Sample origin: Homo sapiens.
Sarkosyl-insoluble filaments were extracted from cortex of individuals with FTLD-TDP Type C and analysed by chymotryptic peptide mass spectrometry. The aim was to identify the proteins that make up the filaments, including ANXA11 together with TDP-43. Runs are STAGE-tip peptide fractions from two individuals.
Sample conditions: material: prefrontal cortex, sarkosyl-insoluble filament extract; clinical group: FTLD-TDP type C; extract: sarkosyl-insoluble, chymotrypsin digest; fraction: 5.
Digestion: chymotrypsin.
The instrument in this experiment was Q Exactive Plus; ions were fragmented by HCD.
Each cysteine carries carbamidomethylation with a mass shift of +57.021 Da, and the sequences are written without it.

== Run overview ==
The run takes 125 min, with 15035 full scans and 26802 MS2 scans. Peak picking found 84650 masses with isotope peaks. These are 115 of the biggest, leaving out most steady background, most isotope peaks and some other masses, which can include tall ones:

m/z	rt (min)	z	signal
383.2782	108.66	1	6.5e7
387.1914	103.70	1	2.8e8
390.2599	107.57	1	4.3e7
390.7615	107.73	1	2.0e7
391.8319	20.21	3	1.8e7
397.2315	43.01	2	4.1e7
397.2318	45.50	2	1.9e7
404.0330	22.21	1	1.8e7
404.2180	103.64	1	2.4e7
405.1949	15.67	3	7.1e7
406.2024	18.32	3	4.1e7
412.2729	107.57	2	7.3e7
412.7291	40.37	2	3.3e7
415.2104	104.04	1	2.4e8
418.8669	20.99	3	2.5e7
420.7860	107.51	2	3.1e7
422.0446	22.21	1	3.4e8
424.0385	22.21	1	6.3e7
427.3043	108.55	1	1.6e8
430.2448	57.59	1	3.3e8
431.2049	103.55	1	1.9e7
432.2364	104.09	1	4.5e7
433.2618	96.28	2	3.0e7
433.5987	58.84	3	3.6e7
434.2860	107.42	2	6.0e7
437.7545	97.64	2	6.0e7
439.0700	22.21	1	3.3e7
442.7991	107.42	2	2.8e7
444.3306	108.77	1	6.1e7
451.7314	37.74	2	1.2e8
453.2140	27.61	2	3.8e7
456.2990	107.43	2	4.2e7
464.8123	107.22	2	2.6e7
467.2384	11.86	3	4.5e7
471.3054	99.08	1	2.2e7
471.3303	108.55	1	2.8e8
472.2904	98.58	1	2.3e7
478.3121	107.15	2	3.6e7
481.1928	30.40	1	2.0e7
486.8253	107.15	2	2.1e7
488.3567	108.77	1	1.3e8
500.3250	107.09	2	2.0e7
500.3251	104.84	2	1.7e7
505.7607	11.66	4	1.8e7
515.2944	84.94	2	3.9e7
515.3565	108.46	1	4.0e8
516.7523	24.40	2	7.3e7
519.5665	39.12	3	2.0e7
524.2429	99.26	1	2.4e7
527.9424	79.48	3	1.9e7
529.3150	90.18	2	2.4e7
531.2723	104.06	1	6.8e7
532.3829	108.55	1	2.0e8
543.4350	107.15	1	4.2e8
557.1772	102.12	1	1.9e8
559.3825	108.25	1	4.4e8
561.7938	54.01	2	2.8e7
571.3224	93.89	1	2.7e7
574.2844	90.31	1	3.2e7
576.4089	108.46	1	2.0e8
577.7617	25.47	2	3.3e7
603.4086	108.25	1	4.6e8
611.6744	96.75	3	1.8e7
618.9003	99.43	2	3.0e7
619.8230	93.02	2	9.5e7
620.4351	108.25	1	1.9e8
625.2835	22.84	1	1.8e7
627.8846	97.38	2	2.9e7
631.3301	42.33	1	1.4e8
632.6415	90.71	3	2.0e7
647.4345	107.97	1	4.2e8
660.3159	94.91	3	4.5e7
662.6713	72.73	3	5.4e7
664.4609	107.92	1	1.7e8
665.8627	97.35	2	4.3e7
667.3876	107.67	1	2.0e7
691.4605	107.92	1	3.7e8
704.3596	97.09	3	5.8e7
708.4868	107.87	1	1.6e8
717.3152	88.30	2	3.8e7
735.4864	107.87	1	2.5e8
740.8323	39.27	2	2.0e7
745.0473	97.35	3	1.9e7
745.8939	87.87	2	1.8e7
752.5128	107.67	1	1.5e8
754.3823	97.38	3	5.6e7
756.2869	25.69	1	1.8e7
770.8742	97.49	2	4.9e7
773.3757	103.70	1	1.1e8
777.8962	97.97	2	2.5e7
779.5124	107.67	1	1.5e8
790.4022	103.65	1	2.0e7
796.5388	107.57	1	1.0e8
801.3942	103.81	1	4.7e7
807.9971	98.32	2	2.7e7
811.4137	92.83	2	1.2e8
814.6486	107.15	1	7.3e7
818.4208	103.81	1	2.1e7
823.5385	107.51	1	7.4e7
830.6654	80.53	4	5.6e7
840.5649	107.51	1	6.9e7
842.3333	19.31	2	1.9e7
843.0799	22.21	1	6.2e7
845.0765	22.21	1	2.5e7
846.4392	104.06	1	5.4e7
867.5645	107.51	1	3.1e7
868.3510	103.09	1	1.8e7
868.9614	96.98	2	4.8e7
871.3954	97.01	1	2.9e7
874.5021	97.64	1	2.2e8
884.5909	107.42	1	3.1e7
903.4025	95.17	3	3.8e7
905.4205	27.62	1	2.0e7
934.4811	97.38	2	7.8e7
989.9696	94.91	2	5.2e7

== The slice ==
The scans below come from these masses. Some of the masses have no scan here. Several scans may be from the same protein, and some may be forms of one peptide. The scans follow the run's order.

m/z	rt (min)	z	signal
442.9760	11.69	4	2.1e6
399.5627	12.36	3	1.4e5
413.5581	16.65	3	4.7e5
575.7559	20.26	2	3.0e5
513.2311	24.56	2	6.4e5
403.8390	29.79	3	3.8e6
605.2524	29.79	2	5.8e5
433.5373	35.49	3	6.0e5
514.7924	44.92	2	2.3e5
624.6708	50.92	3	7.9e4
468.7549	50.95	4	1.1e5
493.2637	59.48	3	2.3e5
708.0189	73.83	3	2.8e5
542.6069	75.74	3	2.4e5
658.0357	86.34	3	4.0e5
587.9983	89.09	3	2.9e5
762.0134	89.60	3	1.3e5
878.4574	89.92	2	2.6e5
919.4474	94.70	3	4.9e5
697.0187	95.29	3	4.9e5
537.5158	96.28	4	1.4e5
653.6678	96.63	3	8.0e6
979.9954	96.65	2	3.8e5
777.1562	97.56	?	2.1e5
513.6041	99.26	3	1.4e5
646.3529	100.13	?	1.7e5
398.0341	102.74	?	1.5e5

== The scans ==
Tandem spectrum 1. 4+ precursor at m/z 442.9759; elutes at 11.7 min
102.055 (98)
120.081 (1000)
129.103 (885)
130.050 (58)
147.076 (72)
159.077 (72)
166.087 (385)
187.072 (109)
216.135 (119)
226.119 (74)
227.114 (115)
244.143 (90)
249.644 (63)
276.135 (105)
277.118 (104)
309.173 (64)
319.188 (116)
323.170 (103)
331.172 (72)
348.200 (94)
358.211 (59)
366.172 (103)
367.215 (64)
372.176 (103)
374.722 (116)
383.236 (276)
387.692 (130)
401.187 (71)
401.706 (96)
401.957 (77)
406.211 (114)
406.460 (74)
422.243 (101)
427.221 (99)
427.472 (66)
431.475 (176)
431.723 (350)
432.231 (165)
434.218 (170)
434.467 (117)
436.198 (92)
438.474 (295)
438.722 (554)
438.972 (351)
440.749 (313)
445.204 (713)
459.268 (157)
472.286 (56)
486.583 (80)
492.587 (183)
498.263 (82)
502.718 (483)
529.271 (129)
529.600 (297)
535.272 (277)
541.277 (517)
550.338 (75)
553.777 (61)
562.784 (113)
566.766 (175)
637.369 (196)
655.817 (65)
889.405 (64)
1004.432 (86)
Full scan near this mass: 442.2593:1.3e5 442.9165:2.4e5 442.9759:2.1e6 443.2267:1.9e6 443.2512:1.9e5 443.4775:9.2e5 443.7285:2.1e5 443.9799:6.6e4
Shortlist: {"SRSKGEEDDKSKKQF": "secure, 99%"}
Protein: WD repeat-containing protein 47 (WDR47, O94967)
Peaks accounted for:
102.055  immonium E
120.081  immonium F
159.077  internal-GE-CO
166.087  y1
187.072  internal-GE
216.135  internal-SK
227.114  b2-NH3
244.143  b2
249.644  b5-H2O 2+
276.135  y2-H2O
277.118  y2-NH3
319.188  y5 2+
323.170  b6 2+
331.172  b3
374.722  y6-NH3 2+
383.236  y6 2+
387.692  b7 2+
422.243  y3
432.231  y7-NH3 2+
436.198  b8-H2O 2+
438.474  prec-H2O 4+
438.722  prec-NH3 4+
438.972  prec-NH3 4+ iso1
440.749  y7 2+
445.204  b8 2+
459.268  b4
472.286  internal-SKKQ
492.587  b13 3+
498.263  y8 2+
502.718  b9 2+
535.272  b14 3+
550.338  y4
553.777  y9-H2O 2+
562.784  y9 2+
566.766  b10 2+
637.369  y5
655.817  y11 2+
889.405  b8
1004.432  b9

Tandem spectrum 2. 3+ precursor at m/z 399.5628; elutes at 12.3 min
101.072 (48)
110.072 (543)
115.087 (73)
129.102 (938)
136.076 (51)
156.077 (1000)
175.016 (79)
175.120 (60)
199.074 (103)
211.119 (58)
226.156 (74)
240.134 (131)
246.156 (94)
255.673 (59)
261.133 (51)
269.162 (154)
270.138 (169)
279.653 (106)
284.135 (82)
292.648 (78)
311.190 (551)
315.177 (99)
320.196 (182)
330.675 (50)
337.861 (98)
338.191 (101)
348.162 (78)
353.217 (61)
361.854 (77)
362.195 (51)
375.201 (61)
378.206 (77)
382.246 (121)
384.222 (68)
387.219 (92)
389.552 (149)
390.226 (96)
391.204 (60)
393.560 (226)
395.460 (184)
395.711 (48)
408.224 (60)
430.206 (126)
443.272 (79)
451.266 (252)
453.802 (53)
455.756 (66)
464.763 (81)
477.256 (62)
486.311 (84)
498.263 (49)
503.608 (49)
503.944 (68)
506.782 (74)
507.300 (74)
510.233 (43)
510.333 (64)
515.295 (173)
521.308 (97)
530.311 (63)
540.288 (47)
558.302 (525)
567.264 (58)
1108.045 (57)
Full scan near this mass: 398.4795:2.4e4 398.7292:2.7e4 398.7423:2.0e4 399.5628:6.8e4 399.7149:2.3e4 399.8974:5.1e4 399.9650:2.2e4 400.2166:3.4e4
Shortlist: {"ARSKDEKILH": "secure, 99%"}
Protein: 2-oxoglutarate dehydrogenase complex component E1 (OGDH, Q02218)
Peaks accounted for:
110.072  immonium H
156.077  y1
211.119  b2-NH3
255.673  y4 2+
269.162  y2
279.653  b5 2+
311.190  y5-H2O 2+
315.177  b3
320.196  y5 2+
382.246  y3
393.560  prec-H2O 3+
408.224  b7 2+
443.272  b4
455.756  b8-H2O 2+
464.763  b8 2+
510.333  y4
521.308  b9 2+
540.288  b5-H2O
558.302  b5

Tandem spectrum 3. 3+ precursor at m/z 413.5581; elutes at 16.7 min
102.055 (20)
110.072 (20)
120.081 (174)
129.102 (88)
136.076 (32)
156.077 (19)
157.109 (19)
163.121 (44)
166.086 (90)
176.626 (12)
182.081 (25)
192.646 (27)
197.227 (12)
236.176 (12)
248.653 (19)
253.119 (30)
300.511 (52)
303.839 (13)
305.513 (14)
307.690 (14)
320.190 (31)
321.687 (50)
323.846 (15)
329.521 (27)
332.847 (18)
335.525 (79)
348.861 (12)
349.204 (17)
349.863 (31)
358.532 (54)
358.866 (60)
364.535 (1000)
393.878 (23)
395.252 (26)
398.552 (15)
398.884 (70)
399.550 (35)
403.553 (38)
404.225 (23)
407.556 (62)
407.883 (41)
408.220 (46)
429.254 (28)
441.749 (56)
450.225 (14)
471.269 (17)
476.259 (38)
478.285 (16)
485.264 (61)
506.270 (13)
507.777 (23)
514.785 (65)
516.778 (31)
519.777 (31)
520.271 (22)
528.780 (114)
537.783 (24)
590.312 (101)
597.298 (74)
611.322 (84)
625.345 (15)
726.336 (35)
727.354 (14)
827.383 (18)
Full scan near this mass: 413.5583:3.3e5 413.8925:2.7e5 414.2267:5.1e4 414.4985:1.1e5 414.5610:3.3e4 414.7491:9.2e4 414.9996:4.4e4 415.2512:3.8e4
Shortlist: {"RRVTETRSSF": "secure, 99%"}
Protein: Neurofilament medium polypeptide (NEFM, P07197)
Peaks accounted for:
102.055  immonium E
120.081  immonium F
157.109  b2 2+
166.086  y1
248.653  b4-NH3 2+
253.119  y2
321.687  b5 2+
395.252  b3-NH3
407.556  prec-H2O 3+
407.883  prec-NH3 3+
408.220  prec-NH3 3+ iso1
441.749  b7-NH3 2+
485.264  b8-NH3 2+
528.780  b9-NH3 2+
597.298  y5
625.345  b5-NH3
726.336  y6
827.383  y7

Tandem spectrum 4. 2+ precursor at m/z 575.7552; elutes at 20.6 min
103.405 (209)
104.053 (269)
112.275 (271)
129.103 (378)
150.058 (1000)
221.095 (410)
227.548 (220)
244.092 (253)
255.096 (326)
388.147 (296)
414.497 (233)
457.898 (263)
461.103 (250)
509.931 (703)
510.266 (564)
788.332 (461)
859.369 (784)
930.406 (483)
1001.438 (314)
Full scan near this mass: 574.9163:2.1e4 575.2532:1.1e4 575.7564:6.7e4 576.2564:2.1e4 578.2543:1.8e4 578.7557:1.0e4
Shortlist: {"KAEDASGEAAAM": "probable, 90%"}
Protein: Solute carrier family 12 member 5 (SLC12A5, Q9H2X9)
Peaks accounted for:
104.053  immonium M
150.058  y1
221.095  y2
788.332  b8
859.369  b9
930.406  b10
1001.438  b11

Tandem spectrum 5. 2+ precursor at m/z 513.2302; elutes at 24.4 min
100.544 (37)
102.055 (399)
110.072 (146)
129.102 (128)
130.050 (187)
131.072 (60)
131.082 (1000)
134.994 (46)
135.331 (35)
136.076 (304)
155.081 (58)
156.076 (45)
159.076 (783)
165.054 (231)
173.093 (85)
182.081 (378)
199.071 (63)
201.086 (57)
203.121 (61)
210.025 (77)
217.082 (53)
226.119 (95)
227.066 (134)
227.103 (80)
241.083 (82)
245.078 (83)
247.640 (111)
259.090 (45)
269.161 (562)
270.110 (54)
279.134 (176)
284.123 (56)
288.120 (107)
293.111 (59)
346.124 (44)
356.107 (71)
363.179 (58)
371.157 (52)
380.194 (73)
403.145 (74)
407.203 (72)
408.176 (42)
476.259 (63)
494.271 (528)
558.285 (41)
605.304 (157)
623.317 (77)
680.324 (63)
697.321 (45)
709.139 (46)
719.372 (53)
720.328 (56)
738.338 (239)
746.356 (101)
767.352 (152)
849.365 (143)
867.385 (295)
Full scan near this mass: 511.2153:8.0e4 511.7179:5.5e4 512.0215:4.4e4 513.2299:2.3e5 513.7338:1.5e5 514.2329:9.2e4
Shortlist: {"SAEDEPQHL": "secure, 99%"}
Protein: WD repeat-containing protein 47 (WDR47, O94967)
Peaks accounted for:
102.055  immonium E
110.072  immonium H
131.082  a2
159.076  b2
173.093  internal-AE-CO
201.086  internal-AE
217.082  internal-ED-CO
226.119  internal-PQ
227.066  internal-ED-H2O
227.103  internal-EP
245.078  internal-ED
247.640  y4 2+
269.161  y2
270.110  b3-H2O
288.120  b3
363.179  internal-PQH
380.194  y3-NH3
403.145  b4
476.259  y4-H2O
494.271  y4
605.304  y5-H2O
623.317  y5
720.328  y6-H2O
738.338  y6
849.365  y7-H2O
867.385  y7

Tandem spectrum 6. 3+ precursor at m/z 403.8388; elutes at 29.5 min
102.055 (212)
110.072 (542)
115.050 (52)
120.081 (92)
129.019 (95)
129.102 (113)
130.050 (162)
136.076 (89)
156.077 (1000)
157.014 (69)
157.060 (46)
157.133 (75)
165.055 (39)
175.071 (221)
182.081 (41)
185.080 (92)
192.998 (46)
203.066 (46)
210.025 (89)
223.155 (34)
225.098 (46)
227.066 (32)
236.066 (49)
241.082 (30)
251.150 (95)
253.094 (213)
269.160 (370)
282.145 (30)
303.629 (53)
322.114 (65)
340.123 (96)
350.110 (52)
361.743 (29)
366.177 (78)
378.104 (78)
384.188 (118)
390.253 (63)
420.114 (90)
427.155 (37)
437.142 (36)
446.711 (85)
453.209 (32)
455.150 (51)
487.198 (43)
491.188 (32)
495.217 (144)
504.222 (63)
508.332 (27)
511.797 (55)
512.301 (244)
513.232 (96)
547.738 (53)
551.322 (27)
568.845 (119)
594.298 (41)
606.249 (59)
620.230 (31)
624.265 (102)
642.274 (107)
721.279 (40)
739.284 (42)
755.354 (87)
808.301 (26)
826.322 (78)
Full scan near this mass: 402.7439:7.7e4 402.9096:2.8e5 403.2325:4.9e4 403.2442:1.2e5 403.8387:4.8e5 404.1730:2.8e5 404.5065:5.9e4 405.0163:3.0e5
Shortlist: {"DSDHLEEDIH": "secure, 99%"}
Protein: Neurofilament medium polypeptide (NEFM, P07197)
Peaks accounted for:
102.055  immonium E
110.072  immonium H
156.077  y1
175.071  a2
203.066  b2
225.098  internal-DH-CO
251.150  y2-H2O
253.094  internal-DH
269.160  y2
322.114  internal-SDH-H2O
340.123  internal-SDH
366.177  y3-H2O
384.188  y3
427.155  a4
437.142  b4-H2O
446.711  y7 2+
453.209  internal-SDHL
455.150  b4
495.217  y4-H2O
504.222  y8 2+
513.232  y4
547.738  y9 2+
624.265  y5-H2O
642.274  y5
755.354  y6
808.301  b7-H2O
826.322  b7

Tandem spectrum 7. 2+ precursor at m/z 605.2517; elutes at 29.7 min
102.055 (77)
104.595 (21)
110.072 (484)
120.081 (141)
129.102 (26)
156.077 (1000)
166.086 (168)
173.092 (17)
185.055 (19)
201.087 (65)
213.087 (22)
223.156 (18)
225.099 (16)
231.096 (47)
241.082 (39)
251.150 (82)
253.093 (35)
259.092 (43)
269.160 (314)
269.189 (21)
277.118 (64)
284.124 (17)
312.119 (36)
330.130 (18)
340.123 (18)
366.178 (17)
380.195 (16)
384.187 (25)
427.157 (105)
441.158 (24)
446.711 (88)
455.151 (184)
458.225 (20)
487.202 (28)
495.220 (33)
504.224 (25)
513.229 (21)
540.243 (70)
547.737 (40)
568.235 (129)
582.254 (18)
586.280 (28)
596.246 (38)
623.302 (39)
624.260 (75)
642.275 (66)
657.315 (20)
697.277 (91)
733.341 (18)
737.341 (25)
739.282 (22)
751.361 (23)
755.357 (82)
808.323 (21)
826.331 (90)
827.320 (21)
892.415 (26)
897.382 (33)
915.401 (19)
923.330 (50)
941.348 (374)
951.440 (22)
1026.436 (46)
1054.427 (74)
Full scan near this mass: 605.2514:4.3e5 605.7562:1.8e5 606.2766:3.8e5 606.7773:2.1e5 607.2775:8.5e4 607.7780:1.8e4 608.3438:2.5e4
The same neutral mass as scan 6, at another charge and at about the same time. Recurring here: that scan's y2, y3, y4, y5, y6, y7 2+, y8 2+ and y9 2+.
Shortlist: {"DSDHLEEDIH": "secure, 99%"}
Protein: Neurofilament medium polypeptide (NEFM, P07197)
Peaks accounted for:
102.055  immonium E
110.072  immonium H
156.077  y1
185.055  b2-H2O
225.099  internal-DH-CO
231.096  internal-EE-CO
241.082  internal-EE-H2O
251.150  y2-H2O
253.093  internal-DH
259.092  internal-EE
269.160  y2
340.123  internal-SDH
366.178  y3-H2O
380.195  internal-HLE
384.187  y3
427.157  a4
446.711  y7 2+
455.151  b4
487.202  internal-LEED
495.220  y4-H2O
504.224  y8 2+
513.229  y4
540.243  a5
547.737  y9 2+
568.235  b5
596.246  prec-H2O 2+
624.260  y5-H2O
642.275  y5
697.277  b6
737.341  y6-H2O
755.357  y6
892.415  y7
923.330  b8-H2O
941.348  b8
1026.436  a9
1054.427  b9

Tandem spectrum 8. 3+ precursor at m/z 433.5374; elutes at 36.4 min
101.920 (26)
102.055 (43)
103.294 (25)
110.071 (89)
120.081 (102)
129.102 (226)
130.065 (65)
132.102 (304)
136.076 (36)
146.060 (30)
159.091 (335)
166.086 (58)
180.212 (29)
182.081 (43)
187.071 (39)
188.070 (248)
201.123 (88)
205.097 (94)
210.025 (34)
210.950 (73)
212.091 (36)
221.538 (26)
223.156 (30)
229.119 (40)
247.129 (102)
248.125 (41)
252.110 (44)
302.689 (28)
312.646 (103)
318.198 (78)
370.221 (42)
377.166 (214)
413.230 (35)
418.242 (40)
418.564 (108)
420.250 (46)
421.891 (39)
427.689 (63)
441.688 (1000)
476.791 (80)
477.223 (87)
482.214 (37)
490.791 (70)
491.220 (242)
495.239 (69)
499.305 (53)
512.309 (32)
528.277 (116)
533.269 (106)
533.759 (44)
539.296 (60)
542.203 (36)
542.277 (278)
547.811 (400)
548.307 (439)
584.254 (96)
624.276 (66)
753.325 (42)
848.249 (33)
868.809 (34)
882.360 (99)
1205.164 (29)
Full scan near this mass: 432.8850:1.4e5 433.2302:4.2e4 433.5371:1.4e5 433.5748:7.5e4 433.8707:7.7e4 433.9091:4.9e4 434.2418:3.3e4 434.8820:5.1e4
Shortlist: {"RSNHEEEVADL": "secure, 99%"}
Protein: Neurofilament medium polypeptide (NEFM, P07197)
Peaks accounted for:
102.055  immonium E
110.071  immonium H
132.102  y1
229.119  y2-H2O
247.129  y2
248.125  b4 2+
312.646  b5 2+
377.166  b6 2+
441.688  b7 2+
477.223  b4-H2O
482.214  b8-H2O 2+
491.220  b8 2+
495.239  b4
584.254  b10 2+
624.276  b5
753.325  b6
882.360  b7

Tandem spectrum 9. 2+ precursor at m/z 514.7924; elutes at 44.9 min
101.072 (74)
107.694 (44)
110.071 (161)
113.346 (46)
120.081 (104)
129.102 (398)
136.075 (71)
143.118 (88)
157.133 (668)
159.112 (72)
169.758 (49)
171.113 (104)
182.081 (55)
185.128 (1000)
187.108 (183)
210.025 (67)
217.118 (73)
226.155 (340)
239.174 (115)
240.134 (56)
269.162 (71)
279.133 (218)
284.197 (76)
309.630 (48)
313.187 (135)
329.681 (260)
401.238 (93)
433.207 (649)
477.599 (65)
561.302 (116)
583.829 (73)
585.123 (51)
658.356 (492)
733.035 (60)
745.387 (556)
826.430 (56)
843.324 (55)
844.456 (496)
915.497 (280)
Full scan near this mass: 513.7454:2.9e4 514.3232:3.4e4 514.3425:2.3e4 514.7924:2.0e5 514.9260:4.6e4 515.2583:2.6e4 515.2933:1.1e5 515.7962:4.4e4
Shortlist: {"IAVSPKPGPY": "secure, 99%"}
Protein: Adenylyl cyclase-associated protein 2 (CAP2, P40123)
Peaks accounted for:
136.075  immonium Y
143.118  internal-AV-CO
157.133  a2
159.112  internal-VS-CO
171.113  internal-AV
182.081  y1
185.128  b2
187.108  internal-VS
226.155  internal-PK
279.133  y2
284.197  b3
313.187  internal-SPK
329.681  y6 2+
433.207  y4
561.302  y5
658.356  y6
745.387  y7
844.456  y8
915.497  y9

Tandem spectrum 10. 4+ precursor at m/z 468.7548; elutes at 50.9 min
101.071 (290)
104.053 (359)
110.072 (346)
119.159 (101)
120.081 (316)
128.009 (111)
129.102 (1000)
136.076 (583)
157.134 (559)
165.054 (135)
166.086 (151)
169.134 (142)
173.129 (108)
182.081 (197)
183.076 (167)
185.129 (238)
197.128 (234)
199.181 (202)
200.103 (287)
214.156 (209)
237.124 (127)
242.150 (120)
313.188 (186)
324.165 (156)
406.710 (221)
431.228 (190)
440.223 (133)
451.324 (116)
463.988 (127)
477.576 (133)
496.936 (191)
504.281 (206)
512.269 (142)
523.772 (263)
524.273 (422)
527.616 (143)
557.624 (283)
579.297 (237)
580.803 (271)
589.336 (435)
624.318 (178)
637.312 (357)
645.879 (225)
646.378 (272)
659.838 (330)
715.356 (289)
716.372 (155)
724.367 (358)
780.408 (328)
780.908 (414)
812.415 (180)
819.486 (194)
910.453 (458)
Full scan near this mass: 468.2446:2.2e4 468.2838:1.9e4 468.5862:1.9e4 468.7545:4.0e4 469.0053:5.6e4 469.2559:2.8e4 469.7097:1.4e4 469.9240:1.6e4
Shortlist: {"LAQIQASHITVERKDY": "secure, 99%"}
Protein: Neurofilament medium polypeptide (NEFM, P07197)
Peaks accounted for:
101.071  immonium Q
110.072  immonium H
136.076  immonium Y
157.134  a2
182.081  y1
185.129  b2
313.188  b3
440.223  y11 3+
512.269  y8 2+
523.772  b10-NH3 2+
580.803  y9 2+
624.318  y10 2+
659.838  y11 2+
715.356  y12-NH3 2+
780.408  y13 2+
780.908  y13 2+ iso1
910.453  y7

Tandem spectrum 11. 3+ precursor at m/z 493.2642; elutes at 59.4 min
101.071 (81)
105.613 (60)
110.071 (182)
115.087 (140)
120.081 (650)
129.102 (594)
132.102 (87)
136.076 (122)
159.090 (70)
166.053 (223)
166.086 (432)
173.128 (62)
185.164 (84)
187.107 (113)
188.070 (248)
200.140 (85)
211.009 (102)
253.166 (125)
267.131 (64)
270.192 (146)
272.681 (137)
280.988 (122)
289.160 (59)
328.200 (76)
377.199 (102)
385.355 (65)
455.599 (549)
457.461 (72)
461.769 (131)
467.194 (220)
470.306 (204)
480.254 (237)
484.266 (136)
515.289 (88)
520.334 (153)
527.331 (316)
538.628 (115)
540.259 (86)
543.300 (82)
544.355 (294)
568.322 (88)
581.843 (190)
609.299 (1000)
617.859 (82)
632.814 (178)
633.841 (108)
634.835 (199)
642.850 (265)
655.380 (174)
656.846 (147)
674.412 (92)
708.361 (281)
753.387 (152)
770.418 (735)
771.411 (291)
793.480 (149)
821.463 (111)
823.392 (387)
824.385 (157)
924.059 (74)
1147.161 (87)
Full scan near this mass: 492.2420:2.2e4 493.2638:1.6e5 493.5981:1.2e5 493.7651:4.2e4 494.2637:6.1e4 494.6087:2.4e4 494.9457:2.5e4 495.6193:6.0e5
Shortlist: {"IRLSGQDVERGTF": "secure, 99%"}
Protein: 2-oxoglutarate dehydrogenase complex component E1 (OGDH, Q02218)
Peaks accounted for:
101.071  immonium Q
120.081  immonium F
166.086  y1
253.166  b2-NH3
267.131  y2
270.192  b2
328.200  b6 2+
377.199  b7-NH3 2+
470.306  b4
480.254  y4
527.331  b5
609.299  y5
655.380  b6
656.846  b12 2+
708.361  y6
753.387  b7-NH3
770.418  b7
823.392  y7

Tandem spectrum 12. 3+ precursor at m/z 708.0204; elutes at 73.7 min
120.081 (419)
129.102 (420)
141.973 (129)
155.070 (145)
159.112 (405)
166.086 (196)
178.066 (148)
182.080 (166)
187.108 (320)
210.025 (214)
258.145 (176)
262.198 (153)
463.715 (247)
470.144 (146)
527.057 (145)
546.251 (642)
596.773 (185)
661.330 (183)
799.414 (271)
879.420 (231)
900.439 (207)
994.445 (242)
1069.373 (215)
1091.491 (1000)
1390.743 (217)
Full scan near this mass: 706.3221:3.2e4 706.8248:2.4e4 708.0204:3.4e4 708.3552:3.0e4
Shortlist: {"SVAVKCATITPDEARVEEF": "probable, 90%"}
Protein: Isocitrate dehydrogenase [NADP], mitochondrial (IDH2, P48735)
Peaks accounted for:
120.081  immonium F
159.112  a2
166.086  y1
187.108  b2
258.145  b3
546.251  y9 2+
596.773  y10 2+
661.330  y5-H2O
799.414  b8-H2O
879.420  y7
994.445  y8
1091.491  y9

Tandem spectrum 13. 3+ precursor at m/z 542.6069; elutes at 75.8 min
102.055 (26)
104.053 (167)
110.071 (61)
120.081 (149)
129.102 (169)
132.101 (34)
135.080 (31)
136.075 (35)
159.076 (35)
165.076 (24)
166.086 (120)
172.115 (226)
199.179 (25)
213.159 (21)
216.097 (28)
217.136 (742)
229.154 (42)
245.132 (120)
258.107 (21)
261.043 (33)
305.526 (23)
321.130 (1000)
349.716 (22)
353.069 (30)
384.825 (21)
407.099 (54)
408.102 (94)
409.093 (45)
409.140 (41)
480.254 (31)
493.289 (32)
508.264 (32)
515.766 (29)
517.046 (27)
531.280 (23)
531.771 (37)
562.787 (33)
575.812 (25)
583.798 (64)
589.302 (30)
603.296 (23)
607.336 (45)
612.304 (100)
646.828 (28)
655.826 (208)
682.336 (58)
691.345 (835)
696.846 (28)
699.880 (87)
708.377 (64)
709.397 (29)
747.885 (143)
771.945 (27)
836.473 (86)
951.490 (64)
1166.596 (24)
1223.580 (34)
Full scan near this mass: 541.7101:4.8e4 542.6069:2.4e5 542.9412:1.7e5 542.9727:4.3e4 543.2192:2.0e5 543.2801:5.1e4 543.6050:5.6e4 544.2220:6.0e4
Shortlist: {"MIASGSQDKTVRFW": "secure, 99%"}
Protein: WD repeat-containing protein 47 (WDR47, O94967)
Peaks accounted for:
104.053  immonium M
120.081  immonium F
159.076  internal-AS
216.097  internal-SQ
217.136  a2
245.132  b2
508.264  y3
531.280  y8-H2O 2+
531.771  y8-NH3 2+
583.798  y9 2+
603.296  y10-H2O 2+
607.336  y4
612.304  y10 2+
646.828  y11-H2O 2+
655.826  y11 2+
682.336  y12-H2O 2+
691.345  y12 2+
708.377  y5
747.885  y13 2+
836.473  y6
951.490  y7
1166.596  y9

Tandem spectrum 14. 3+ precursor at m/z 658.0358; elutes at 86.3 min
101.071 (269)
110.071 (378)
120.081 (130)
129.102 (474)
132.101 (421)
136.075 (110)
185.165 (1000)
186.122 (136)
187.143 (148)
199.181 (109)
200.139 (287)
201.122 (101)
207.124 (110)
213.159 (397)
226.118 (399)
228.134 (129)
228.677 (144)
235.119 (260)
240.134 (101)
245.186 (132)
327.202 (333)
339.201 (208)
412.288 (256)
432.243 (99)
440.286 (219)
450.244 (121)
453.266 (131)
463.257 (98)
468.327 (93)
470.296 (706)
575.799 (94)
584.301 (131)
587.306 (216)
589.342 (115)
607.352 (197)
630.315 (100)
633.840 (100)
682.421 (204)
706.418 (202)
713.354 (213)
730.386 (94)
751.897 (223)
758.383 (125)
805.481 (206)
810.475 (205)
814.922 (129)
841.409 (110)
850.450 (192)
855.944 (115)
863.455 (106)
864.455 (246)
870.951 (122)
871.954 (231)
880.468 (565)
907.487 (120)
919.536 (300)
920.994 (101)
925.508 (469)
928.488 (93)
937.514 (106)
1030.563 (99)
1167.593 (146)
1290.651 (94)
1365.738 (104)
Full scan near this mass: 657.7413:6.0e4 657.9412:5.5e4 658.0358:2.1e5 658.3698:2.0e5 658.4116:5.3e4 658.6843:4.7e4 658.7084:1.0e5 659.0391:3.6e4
Shortlist: {"VLVRVDQDQNVVHPQLL": "secure, 99%"}
Protein: Solute carrier family 12 member 5 (SLC12A5, Q9H2X9)
Peaks accounted for:
101.071  immonium Q
110.071  immonium H
132.101  y1
185.165  a2
207.124  internal-HP-CO
213.159  b2
226.118  internal-PQ
235.119  internal-HP
245.186  y2
339.201  internal-PQL
450.244  internal-NVVH
453.266  y4-NH3
463.257  b8 2+
468.327  b4
470.296  y4
575.799  b10-NH3 2+
584.301  b10 2+
607.352  y5
633.840  b11 2+
682.421  b6
706.418  y6
751.897  b13 2+
805.481  y7
810.475  b7
855.944  b15-NH3 2+
864.455  b15 2+
871.954  y15-NH3 2+
880.468  y15 2+
907.487  b8-H2O
919.536  y8
920.994  b16 2+
925.508  b8
928.488  y16-NH3 2+
1030.563  y9-NH3
1167.593  b10
1290.651  y11
1365.738  b12

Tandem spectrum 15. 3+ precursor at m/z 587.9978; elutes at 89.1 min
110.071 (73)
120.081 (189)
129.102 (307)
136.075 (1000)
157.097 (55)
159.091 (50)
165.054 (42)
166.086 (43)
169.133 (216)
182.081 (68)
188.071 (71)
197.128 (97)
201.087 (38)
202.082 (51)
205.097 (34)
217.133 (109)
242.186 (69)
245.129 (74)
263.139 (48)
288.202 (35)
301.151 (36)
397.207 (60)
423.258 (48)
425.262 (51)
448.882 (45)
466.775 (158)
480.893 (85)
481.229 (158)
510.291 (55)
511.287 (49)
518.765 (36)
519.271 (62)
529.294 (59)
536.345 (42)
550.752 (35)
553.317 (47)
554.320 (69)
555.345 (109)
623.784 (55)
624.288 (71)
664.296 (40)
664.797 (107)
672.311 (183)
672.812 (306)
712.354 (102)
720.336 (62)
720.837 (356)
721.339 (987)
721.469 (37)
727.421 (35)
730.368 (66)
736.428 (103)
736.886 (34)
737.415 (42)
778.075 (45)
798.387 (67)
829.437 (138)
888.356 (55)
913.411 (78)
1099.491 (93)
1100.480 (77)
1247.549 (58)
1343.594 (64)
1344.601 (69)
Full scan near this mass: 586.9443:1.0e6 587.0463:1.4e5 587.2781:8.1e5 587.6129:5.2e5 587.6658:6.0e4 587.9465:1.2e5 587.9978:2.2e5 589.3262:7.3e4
Shortlist: {"SNVKDVSVPVAEIKIY as its M+1 isotope": "probable, 90%"}
Peaks accounted for:
136.075  immonium Y
182.081  y1
202.082  b2
301.151  b3
397.207  internal-PVAE
423.258  y3
466.775  y8 2+
510.291  internal-PVAEI
536.345  y4
712.354  b7-H2O
730.368  b7
736.428  y6
829.437  b8

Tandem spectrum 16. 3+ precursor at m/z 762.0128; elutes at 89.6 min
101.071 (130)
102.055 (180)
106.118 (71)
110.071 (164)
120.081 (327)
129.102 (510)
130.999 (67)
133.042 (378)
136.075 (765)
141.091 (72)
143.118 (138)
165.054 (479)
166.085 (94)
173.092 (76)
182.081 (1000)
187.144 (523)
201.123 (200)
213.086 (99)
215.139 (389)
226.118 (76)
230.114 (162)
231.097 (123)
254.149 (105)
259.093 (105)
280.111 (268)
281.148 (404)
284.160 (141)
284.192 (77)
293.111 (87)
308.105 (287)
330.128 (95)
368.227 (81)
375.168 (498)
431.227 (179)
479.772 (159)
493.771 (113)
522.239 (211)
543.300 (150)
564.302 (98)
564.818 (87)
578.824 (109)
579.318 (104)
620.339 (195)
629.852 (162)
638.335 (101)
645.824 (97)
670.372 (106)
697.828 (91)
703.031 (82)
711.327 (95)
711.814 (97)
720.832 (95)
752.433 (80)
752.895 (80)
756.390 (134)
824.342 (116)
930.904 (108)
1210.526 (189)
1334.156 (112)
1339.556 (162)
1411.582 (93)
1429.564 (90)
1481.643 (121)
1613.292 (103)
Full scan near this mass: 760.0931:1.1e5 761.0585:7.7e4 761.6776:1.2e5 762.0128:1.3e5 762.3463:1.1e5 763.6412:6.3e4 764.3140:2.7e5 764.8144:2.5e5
Shortlist: {"TICFPEYKGQNTYEEAAVY as its M+1 isotope": "probable, 90%"}
Protein: Guanine nucleotide-binding protein G(z) subunit alpha (GNAZ, P19086)
Peaks accounted for:
101.071  immonium Q
102.055  immonium E
120.081  immonium F
133.042  immonium C(cam)
136.075  immonium Y
182.081  y1
187.144  a2
215.139  b2
281.148  y2
330.128  internal-EEA
375.168  b3
522.239  b4
711.327  b12-H2O 2+
711.814  b12-NH3 2+
930.904  b15 2+

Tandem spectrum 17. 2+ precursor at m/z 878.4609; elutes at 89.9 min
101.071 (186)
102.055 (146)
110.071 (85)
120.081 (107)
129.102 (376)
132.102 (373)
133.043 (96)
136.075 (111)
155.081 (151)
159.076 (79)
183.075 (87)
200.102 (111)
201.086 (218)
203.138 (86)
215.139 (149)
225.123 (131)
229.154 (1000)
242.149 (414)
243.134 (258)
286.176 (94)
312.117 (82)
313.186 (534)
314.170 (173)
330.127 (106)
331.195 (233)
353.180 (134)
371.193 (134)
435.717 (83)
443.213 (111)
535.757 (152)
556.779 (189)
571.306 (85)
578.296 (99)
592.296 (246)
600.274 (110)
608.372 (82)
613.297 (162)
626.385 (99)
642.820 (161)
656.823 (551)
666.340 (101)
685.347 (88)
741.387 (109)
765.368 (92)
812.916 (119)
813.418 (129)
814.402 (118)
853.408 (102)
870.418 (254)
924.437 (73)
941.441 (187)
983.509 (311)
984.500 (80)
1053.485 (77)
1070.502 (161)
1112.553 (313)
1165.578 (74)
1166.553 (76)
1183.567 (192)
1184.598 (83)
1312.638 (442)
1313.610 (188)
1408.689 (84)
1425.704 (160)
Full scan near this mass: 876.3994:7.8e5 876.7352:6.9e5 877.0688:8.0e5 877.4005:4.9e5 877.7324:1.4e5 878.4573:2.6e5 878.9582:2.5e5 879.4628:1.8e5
Shortlist: {"LEQQNKEIEAEIQAL": "secure, 99%"}
Protein: Neurofilament medium polypeptide (NEFM, P07197)
Peaks accounted for:
101.071  immonium Q
102.055  immonium E
132.102  y1
183.075  internal-EA-H2O
200.102  internal-QA
201.086  internal-EA
203.138  y2
215.139  a2
225.123  b2-H2O
242.149  internal-IQ
243.134  b2
312.117  internal-EAE-H2O
313.186  y3-H2O
314.170  y3-NH3
330.127  internal-EAE
331.195  y3
353.180  b3-H2O
371.193  b3
435.717  b7 2+
443.213  internal-EIEA
556.779  b9 2+
592.296  b10 2+
613.297  b5
656.823  b11 2+
741.387  b6
812.916  b14 2+
813.418  y14-NH3 2+
853.408  b7-NH3
870.418  b7
983.509  b8
1112.553  b9
1165.578  b10-H2O
1166.553  b10-NH3
1312.638  b11
1408.689  b12-NH3
1425.704  b12

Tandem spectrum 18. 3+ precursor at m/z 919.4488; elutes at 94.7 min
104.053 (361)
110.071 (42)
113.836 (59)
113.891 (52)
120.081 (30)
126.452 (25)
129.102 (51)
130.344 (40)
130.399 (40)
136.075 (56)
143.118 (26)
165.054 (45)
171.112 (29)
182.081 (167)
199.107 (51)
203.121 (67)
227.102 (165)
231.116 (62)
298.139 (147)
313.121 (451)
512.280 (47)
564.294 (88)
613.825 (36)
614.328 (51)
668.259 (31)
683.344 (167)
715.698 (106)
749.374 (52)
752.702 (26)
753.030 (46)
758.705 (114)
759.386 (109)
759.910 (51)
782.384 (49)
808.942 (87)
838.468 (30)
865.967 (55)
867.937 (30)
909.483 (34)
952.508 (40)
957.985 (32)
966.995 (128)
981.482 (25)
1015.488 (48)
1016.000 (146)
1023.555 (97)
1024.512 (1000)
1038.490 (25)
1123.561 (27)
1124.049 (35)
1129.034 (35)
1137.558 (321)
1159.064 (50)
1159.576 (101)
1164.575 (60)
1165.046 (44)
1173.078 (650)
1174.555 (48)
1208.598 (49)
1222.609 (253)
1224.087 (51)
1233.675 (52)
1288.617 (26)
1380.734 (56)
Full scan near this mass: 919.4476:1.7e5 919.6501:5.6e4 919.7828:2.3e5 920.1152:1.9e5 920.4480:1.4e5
Shortlist: {"PTDVARVVNAPIFHVNSDDPEAVMY": "secure, 99%"}
Protein: 2-oxoglutarate dehydrogenase complex component E1 (OGDH, Q02218)
Peaks accounted for:
104.053  immonium M
110.071  immonium H
120.081  immonium F
136.075  immonium Y
171.112  a2
182.081  y1
199.107  b2
203.121  internal-VM-CO
227.102  internal-PE
231.116  internal-VM
298.139  internal-PEA
313.121  y2
512.280  b10 2+
808.942  b15 2+
838.468  b8
865.967  b16 2+
909.483  b17 2+
957.985  b18-H2O 2+
966.995  b18 2+
1016.000  b19-NH3 2+
1023.555  b10
1024.512  b19 2+
1129.034  b21-NH3 2+
1137.558  b21 2+
1173.078  b22 2+
1222.609  b23 2+

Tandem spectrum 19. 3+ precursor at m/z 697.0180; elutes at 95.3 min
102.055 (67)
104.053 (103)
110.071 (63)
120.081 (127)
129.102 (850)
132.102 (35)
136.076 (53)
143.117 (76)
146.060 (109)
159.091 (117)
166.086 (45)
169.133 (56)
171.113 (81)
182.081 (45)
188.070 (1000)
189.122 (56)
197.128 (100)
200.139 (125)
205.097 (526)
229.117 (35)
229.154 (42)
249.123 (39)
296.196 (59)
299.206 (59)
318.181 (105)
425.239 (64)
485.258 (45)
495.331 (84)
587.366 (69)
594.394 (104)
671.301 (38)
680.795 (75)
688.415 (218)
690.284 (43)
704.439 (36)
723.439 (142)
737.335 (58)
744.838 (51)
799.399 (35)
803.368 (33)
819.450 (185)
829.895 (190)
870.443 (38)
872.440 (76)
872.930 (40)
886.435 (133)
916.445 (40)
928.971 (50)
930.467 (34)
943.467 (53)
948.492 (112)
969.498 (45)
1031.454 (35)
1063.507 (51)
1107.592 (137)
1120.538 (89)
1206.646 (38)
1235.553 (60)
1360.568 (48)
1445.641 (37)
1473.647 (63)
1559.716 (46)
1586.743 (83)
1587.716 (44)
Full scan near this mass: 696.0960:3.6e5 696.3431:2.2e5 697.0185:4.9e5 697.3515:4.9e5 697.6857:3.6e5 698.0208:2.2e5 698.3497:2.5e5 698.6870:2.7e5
Shortlist: {"VAKPVVEMDGDEMTRIIW": "secure, 99%"}
Protein: Isocitrate dehydrogenase [NADP], mitochondrial (IDH2, P48735)
Peaks accounted for:
102.055  immonium E
104.053  immonium M
143.117  a2
159.091  immonium W
171.113  b2
205.097  y1
296.196  internal-PVV
299.206  b3
318.181  y2
425.239  internal-PVVE
485.258  b9 2+
495.331  b5
587.366  y4
594.394  b6
671.301  internal-PVVEMD
688.415  y5
723.439  b7
819.450  y6
829.895  b15 2+
886.435  b16 2+
948.492  y7
969.498  b9
1063.507  y8
1120.538  y9
1235.553  y10

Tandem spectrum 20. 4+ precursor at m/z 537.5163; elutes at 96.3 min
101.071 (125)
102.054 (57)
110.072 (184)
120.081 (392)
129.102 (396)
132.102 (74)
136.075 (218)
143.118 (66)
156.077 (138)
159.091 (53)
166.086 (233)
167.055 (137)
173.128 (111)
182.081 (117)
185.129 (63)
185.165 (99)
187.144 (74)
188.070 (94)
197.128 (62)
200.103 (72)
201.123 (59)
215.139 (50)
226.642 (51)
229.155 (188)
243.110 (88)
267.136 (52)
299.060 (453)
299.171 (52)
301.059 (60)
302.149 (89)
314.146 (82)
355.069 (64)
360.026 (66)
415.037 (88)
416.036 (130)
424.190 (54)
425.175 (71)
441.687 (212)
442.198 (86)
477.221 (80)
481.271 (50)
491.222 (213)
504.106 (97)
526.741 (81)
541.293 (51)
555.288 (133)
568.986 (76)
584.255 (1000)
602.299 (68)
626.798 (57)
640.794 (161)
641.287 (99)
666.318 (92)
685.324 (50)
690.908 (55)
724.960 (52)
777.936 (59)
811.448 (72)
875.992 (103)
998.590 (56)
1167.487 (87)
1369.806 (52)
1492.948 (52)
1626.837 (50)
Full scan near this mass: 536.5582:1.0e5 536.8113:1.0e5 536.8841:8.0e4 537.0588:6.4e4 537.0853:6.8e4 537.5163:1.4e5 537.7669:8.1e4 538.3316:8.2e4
Compared with scan 8, this peptide measures about 848.45 Da heavier. The peaks in common include scan 8's b7 2+, b8 2+ and b10 2+.
Shortlist: {"RSNHEEEVADLLAQIQASH": "secure, 99%"}
Protein: Neurofilament medium polypeptide (NEFM, P07197)
Peaks accounted for:
101.071  immonium Q
102.054  immonium E
110.072  immonium H
156.077  y1
243.110  y2
314.146  y3
424.190  y4-H2O
425.175  y4-NH3
441.687  b7 2+
491.222  b8 2+
526.741  b9 2+
555.288  y5
584.255  b10 2+
640.794  b11 2+
666.318  y6-NH3

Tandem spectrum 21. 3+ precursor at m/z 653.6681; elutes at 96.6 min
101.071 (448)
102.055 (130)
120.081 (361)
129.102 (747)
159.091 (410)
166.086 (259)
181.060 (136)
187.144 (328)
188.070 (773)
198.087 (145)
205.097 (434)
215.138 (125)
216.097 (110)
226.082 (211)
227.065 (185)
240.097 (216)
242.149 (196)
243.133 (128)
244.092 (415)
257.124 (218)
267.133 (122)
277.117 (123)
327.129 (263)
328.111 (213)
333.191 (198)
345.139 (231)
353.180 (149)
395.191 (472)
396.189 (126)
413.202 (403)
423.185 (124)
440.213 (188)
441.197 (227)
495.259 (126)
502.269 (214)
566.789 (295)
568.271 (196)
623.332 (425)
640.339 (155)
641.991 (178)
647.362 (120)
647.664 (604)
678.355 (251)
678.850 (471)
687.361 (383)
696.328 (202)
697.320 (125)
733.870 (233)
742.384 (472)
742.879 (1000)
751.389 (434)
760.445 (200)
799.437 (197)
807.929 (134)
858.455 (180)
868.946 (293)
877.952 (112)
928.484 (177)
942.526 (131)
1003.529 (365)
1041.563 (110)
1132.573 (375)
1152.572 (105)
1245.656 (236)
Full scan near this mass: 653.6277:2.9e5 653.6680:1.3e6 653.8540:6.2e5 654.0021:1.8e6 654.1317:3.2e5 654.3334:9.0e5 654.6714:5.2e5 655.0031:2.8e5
Shortlist: {"QDTIQQLENELRGTKW": "secure, 99%"}
Protein: Neurofilament medium polypeptide (NEFM, P07197)
Peaks accounted for:
101.071  a1
102.055  immonium E
159.091  immonium W
187.144  internal-TI-CO
205.097  y1
215.138  internal-TI
216.097  a2
226.082  b2-H2O
227.065  b2-NH3
242.149  internal-IQ
243.133  internal-LE
244.092  b2
257.124  internal-QQ
327.129  b3-H2O
328.111  b3-NH3
333.191  y2
345.139  b3
440.213  b4-H2O
441.197  b4-NH3
502.269  y8 2+
566.789  y9 2+
568.271  b5-H2O
623.332  y10 2+
647.362  y5
647.664  prec-H2O 3+
678.355  y11-H2O 2+
678.850  y11-NH3 2+
687.361  y11 2+
696.328  b6-H2O
697.320  b6-NH3
742.384  y12-H2O 2+
742.879  y12-NH3 2+
751.389  y12 2+
760.445  y6
807.929  y13 2+
858.455  y14 2+
868.946  b15-H2O 2+
877.952  b15 2+
1003.529  y8
1132.573  y9
1245.656  y10

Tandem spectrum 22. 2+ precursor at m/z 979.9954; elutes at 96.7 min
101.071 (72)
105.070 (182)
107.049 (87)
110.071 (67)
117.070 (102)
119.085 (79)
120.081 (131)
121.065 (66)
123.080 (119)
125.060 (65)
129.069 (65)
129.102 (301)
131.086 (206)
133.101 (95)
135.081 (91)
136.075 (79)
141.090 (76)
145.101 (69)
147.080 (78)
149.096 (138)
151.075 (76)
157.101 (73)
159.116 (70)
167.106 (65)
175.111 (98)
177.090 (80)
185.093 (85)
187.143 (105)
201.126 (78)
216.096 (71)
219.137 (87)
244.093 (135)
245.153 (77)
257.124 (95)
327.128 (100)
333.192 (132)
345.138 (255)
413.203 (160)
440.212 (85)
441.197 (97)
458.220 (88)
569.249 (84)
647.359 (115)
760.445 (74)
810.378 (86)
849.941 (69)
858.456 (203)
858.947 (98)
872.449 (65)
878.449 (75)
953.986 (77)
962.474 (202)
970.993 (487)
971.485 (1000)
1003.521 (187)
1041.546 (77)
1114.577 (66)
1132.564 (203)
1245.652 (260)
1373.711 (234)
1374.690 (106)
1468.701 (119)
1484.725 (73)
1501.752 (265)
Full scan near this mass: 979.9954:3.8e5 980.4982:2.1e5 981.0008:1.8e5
Same neutral mass as scan 21, in a different charge state and at about the same time. Shared peaks include scan 21's b3, y2, y5, y6, y8, y9, y10 and y14 2+.
Shortlist: {"QDTIQQLENELRGTKW": "secure, 99%"}
Protein: Neurofilament medium polypeptide (NEFM, P07197)
Peaks accounted for:
101.071  a1
216.096  a2
244.093  b2
257.124  internal-QQ
327.128  b3-H2O
333.192  y2
345.138  b3
440.212  b4-H2O
441.197  b4-NH3
458.220  b4
569.249  b5-NH3
647.359  y5
760.445  y6
849.941  y14-NH3 2+
858.456  y14 2+
872.449  y7-NH3
970.993  prec-H2O 2+
971.485  prec-NH3 2+
1003.521  y8
1114.577  y9-H2O
1132.564  y9
1245.652  y10
1373.711  y11
1484.725  y12-NH3
1501.752  y12

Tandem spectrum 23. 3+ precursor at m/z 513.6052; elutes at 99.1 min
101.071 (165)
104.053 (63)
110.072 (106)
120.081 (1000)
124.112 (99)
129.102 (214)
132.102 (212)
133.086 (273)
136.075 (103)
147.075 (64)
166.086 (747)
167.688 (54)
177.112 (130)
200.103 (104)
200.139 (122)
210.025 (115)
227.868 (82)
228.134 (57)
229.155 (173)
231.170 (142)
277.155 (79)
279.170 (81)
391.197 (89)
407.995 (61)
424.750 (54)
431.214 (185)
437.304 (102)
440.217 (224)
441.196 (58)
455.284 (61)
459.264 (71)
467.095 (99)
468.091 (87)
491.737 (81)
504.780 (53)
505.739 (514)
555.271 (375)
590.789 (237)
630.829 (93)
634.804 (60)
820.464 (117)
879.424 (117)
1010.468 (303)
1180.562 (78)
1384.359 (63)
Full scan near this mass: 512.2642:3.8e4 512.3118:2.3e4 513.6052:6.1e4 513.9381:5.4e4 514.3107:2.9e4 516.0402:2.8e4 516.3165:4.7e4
Shortlist: {"EHRLIDDMVAQVL": "secure, 99%"}
Protein: Isocitrate dehydrogenase [NADP], mitochondrial (IDH2, P48735)
Peaks accounted for:
101.071  immonium Q
104.053  immonium M
110.072  immonium H
132.102  y1
231.170  y2
431.214  b7-H2O 2+
440.217  b7 2+
505.739  b8 2+
555.271  b9 2+
590.789  b10 2+
879.424  b7
1010.468  b8
1180.562  b10

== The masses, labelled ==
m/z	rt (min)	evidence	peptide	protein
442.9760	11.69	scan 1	SRSKGEEDDKSKKQF	WDR47
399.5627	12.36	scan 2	ARSKDEKILH	OGDH
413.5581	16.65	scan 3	RRVTETRSSF	NEFM
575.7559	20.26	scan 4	KAEDASGEAAAM	SLC12A5
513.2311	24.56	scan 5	SAEDEPQHL	WDR47
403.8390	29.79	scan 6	DSDHLEEDIH	NEFM
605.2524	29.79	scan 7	DSDHLEEDIH	NEFM
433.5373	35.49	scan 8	RSNHEEEVADL	NEFM
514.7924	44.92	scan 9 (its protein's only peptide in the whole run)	IAVSPKPGPY	CAP2 (rests on one peptide)
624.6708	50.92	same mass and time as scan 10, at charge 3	LAQIQASHITVERKDY	NEFM
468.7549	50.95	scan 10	LAQIQASHITVERKDY	NEFM
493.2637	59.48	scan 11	IRLSGQDVERGTF	OGDH
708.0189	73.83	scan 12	SVAVKCATITPDEARVEEF	IDH2
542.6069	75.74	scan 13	MIASGSQDKTVRFW	WDR47
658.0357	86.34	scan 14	VLVRVDQDQNVVHPQLL	SLC12A5
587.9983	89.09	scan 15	SNVKDVSVPVAEIKIY as its M+1 isotope	-
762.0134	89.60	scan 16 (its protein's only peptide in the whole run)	TICFPEYKGQNTYEEAAVY as its M+1 isotope	GNAZ (rests on one peptide)
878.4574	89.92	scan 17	LEQQNKEIEAEIQAL	NEFM
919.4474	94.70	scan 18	PTDVARVVNAPIFHVNSDDPEAVMY	OGDH
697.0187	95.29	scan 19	VAKPVVEMDGDEMTRIIW	IDH2
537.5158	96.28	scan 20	RSNHEEEVADLLAQIQASH	NEFM
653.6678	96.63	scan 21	QDTIQQLENELRGTKW	NEFM
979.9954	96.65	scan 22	QDTIQQLENELRGTKW	NEFM
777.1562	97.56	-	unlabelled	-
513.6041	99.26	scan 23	EHRLIDDMVAQVL	IDH2
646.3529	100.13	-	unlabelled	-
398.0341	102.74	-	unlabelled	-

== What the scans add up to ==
- Scans 1, 5 and 13: 3 peptides of WD repeat-containing protein 47 (WDR47, O94967). These scans cover residues 102-110, 583-597 and 768-781 of its 919 residues.
- Scans 2, 11 and 18: 3 peptides of 2-oxoglutarate dehydrogenase complex component E1 (OGDH, Q02218). These scans cover residues 461-485, 571-580 and 671-683 of its 1023 residues.
- Scans 3, 6, 7, 8, 10, 17, 20, 21 and 22: 7 peptides of Neurofilament medium polypeptide (NEFM, P07197). These scans cover residues 15-24, 122-136, 174-183, 235-261 and 360-375 of its 916 residues.
- Scans 4 and 14: 2 peptides of Solute carrier family 12 member 5 (SLC12A5, Q9H2X9). These scans cover residues 238-249 and 699-715 of its 1139 residues.
- Scans 12, 19 and 23: 3 peptides of Isocitrate dehydrogenase [NADP], mitochondrial (IDH2, P48735). These scans cover residues 46-63, 108-126 and 286-298 of its 452 residues.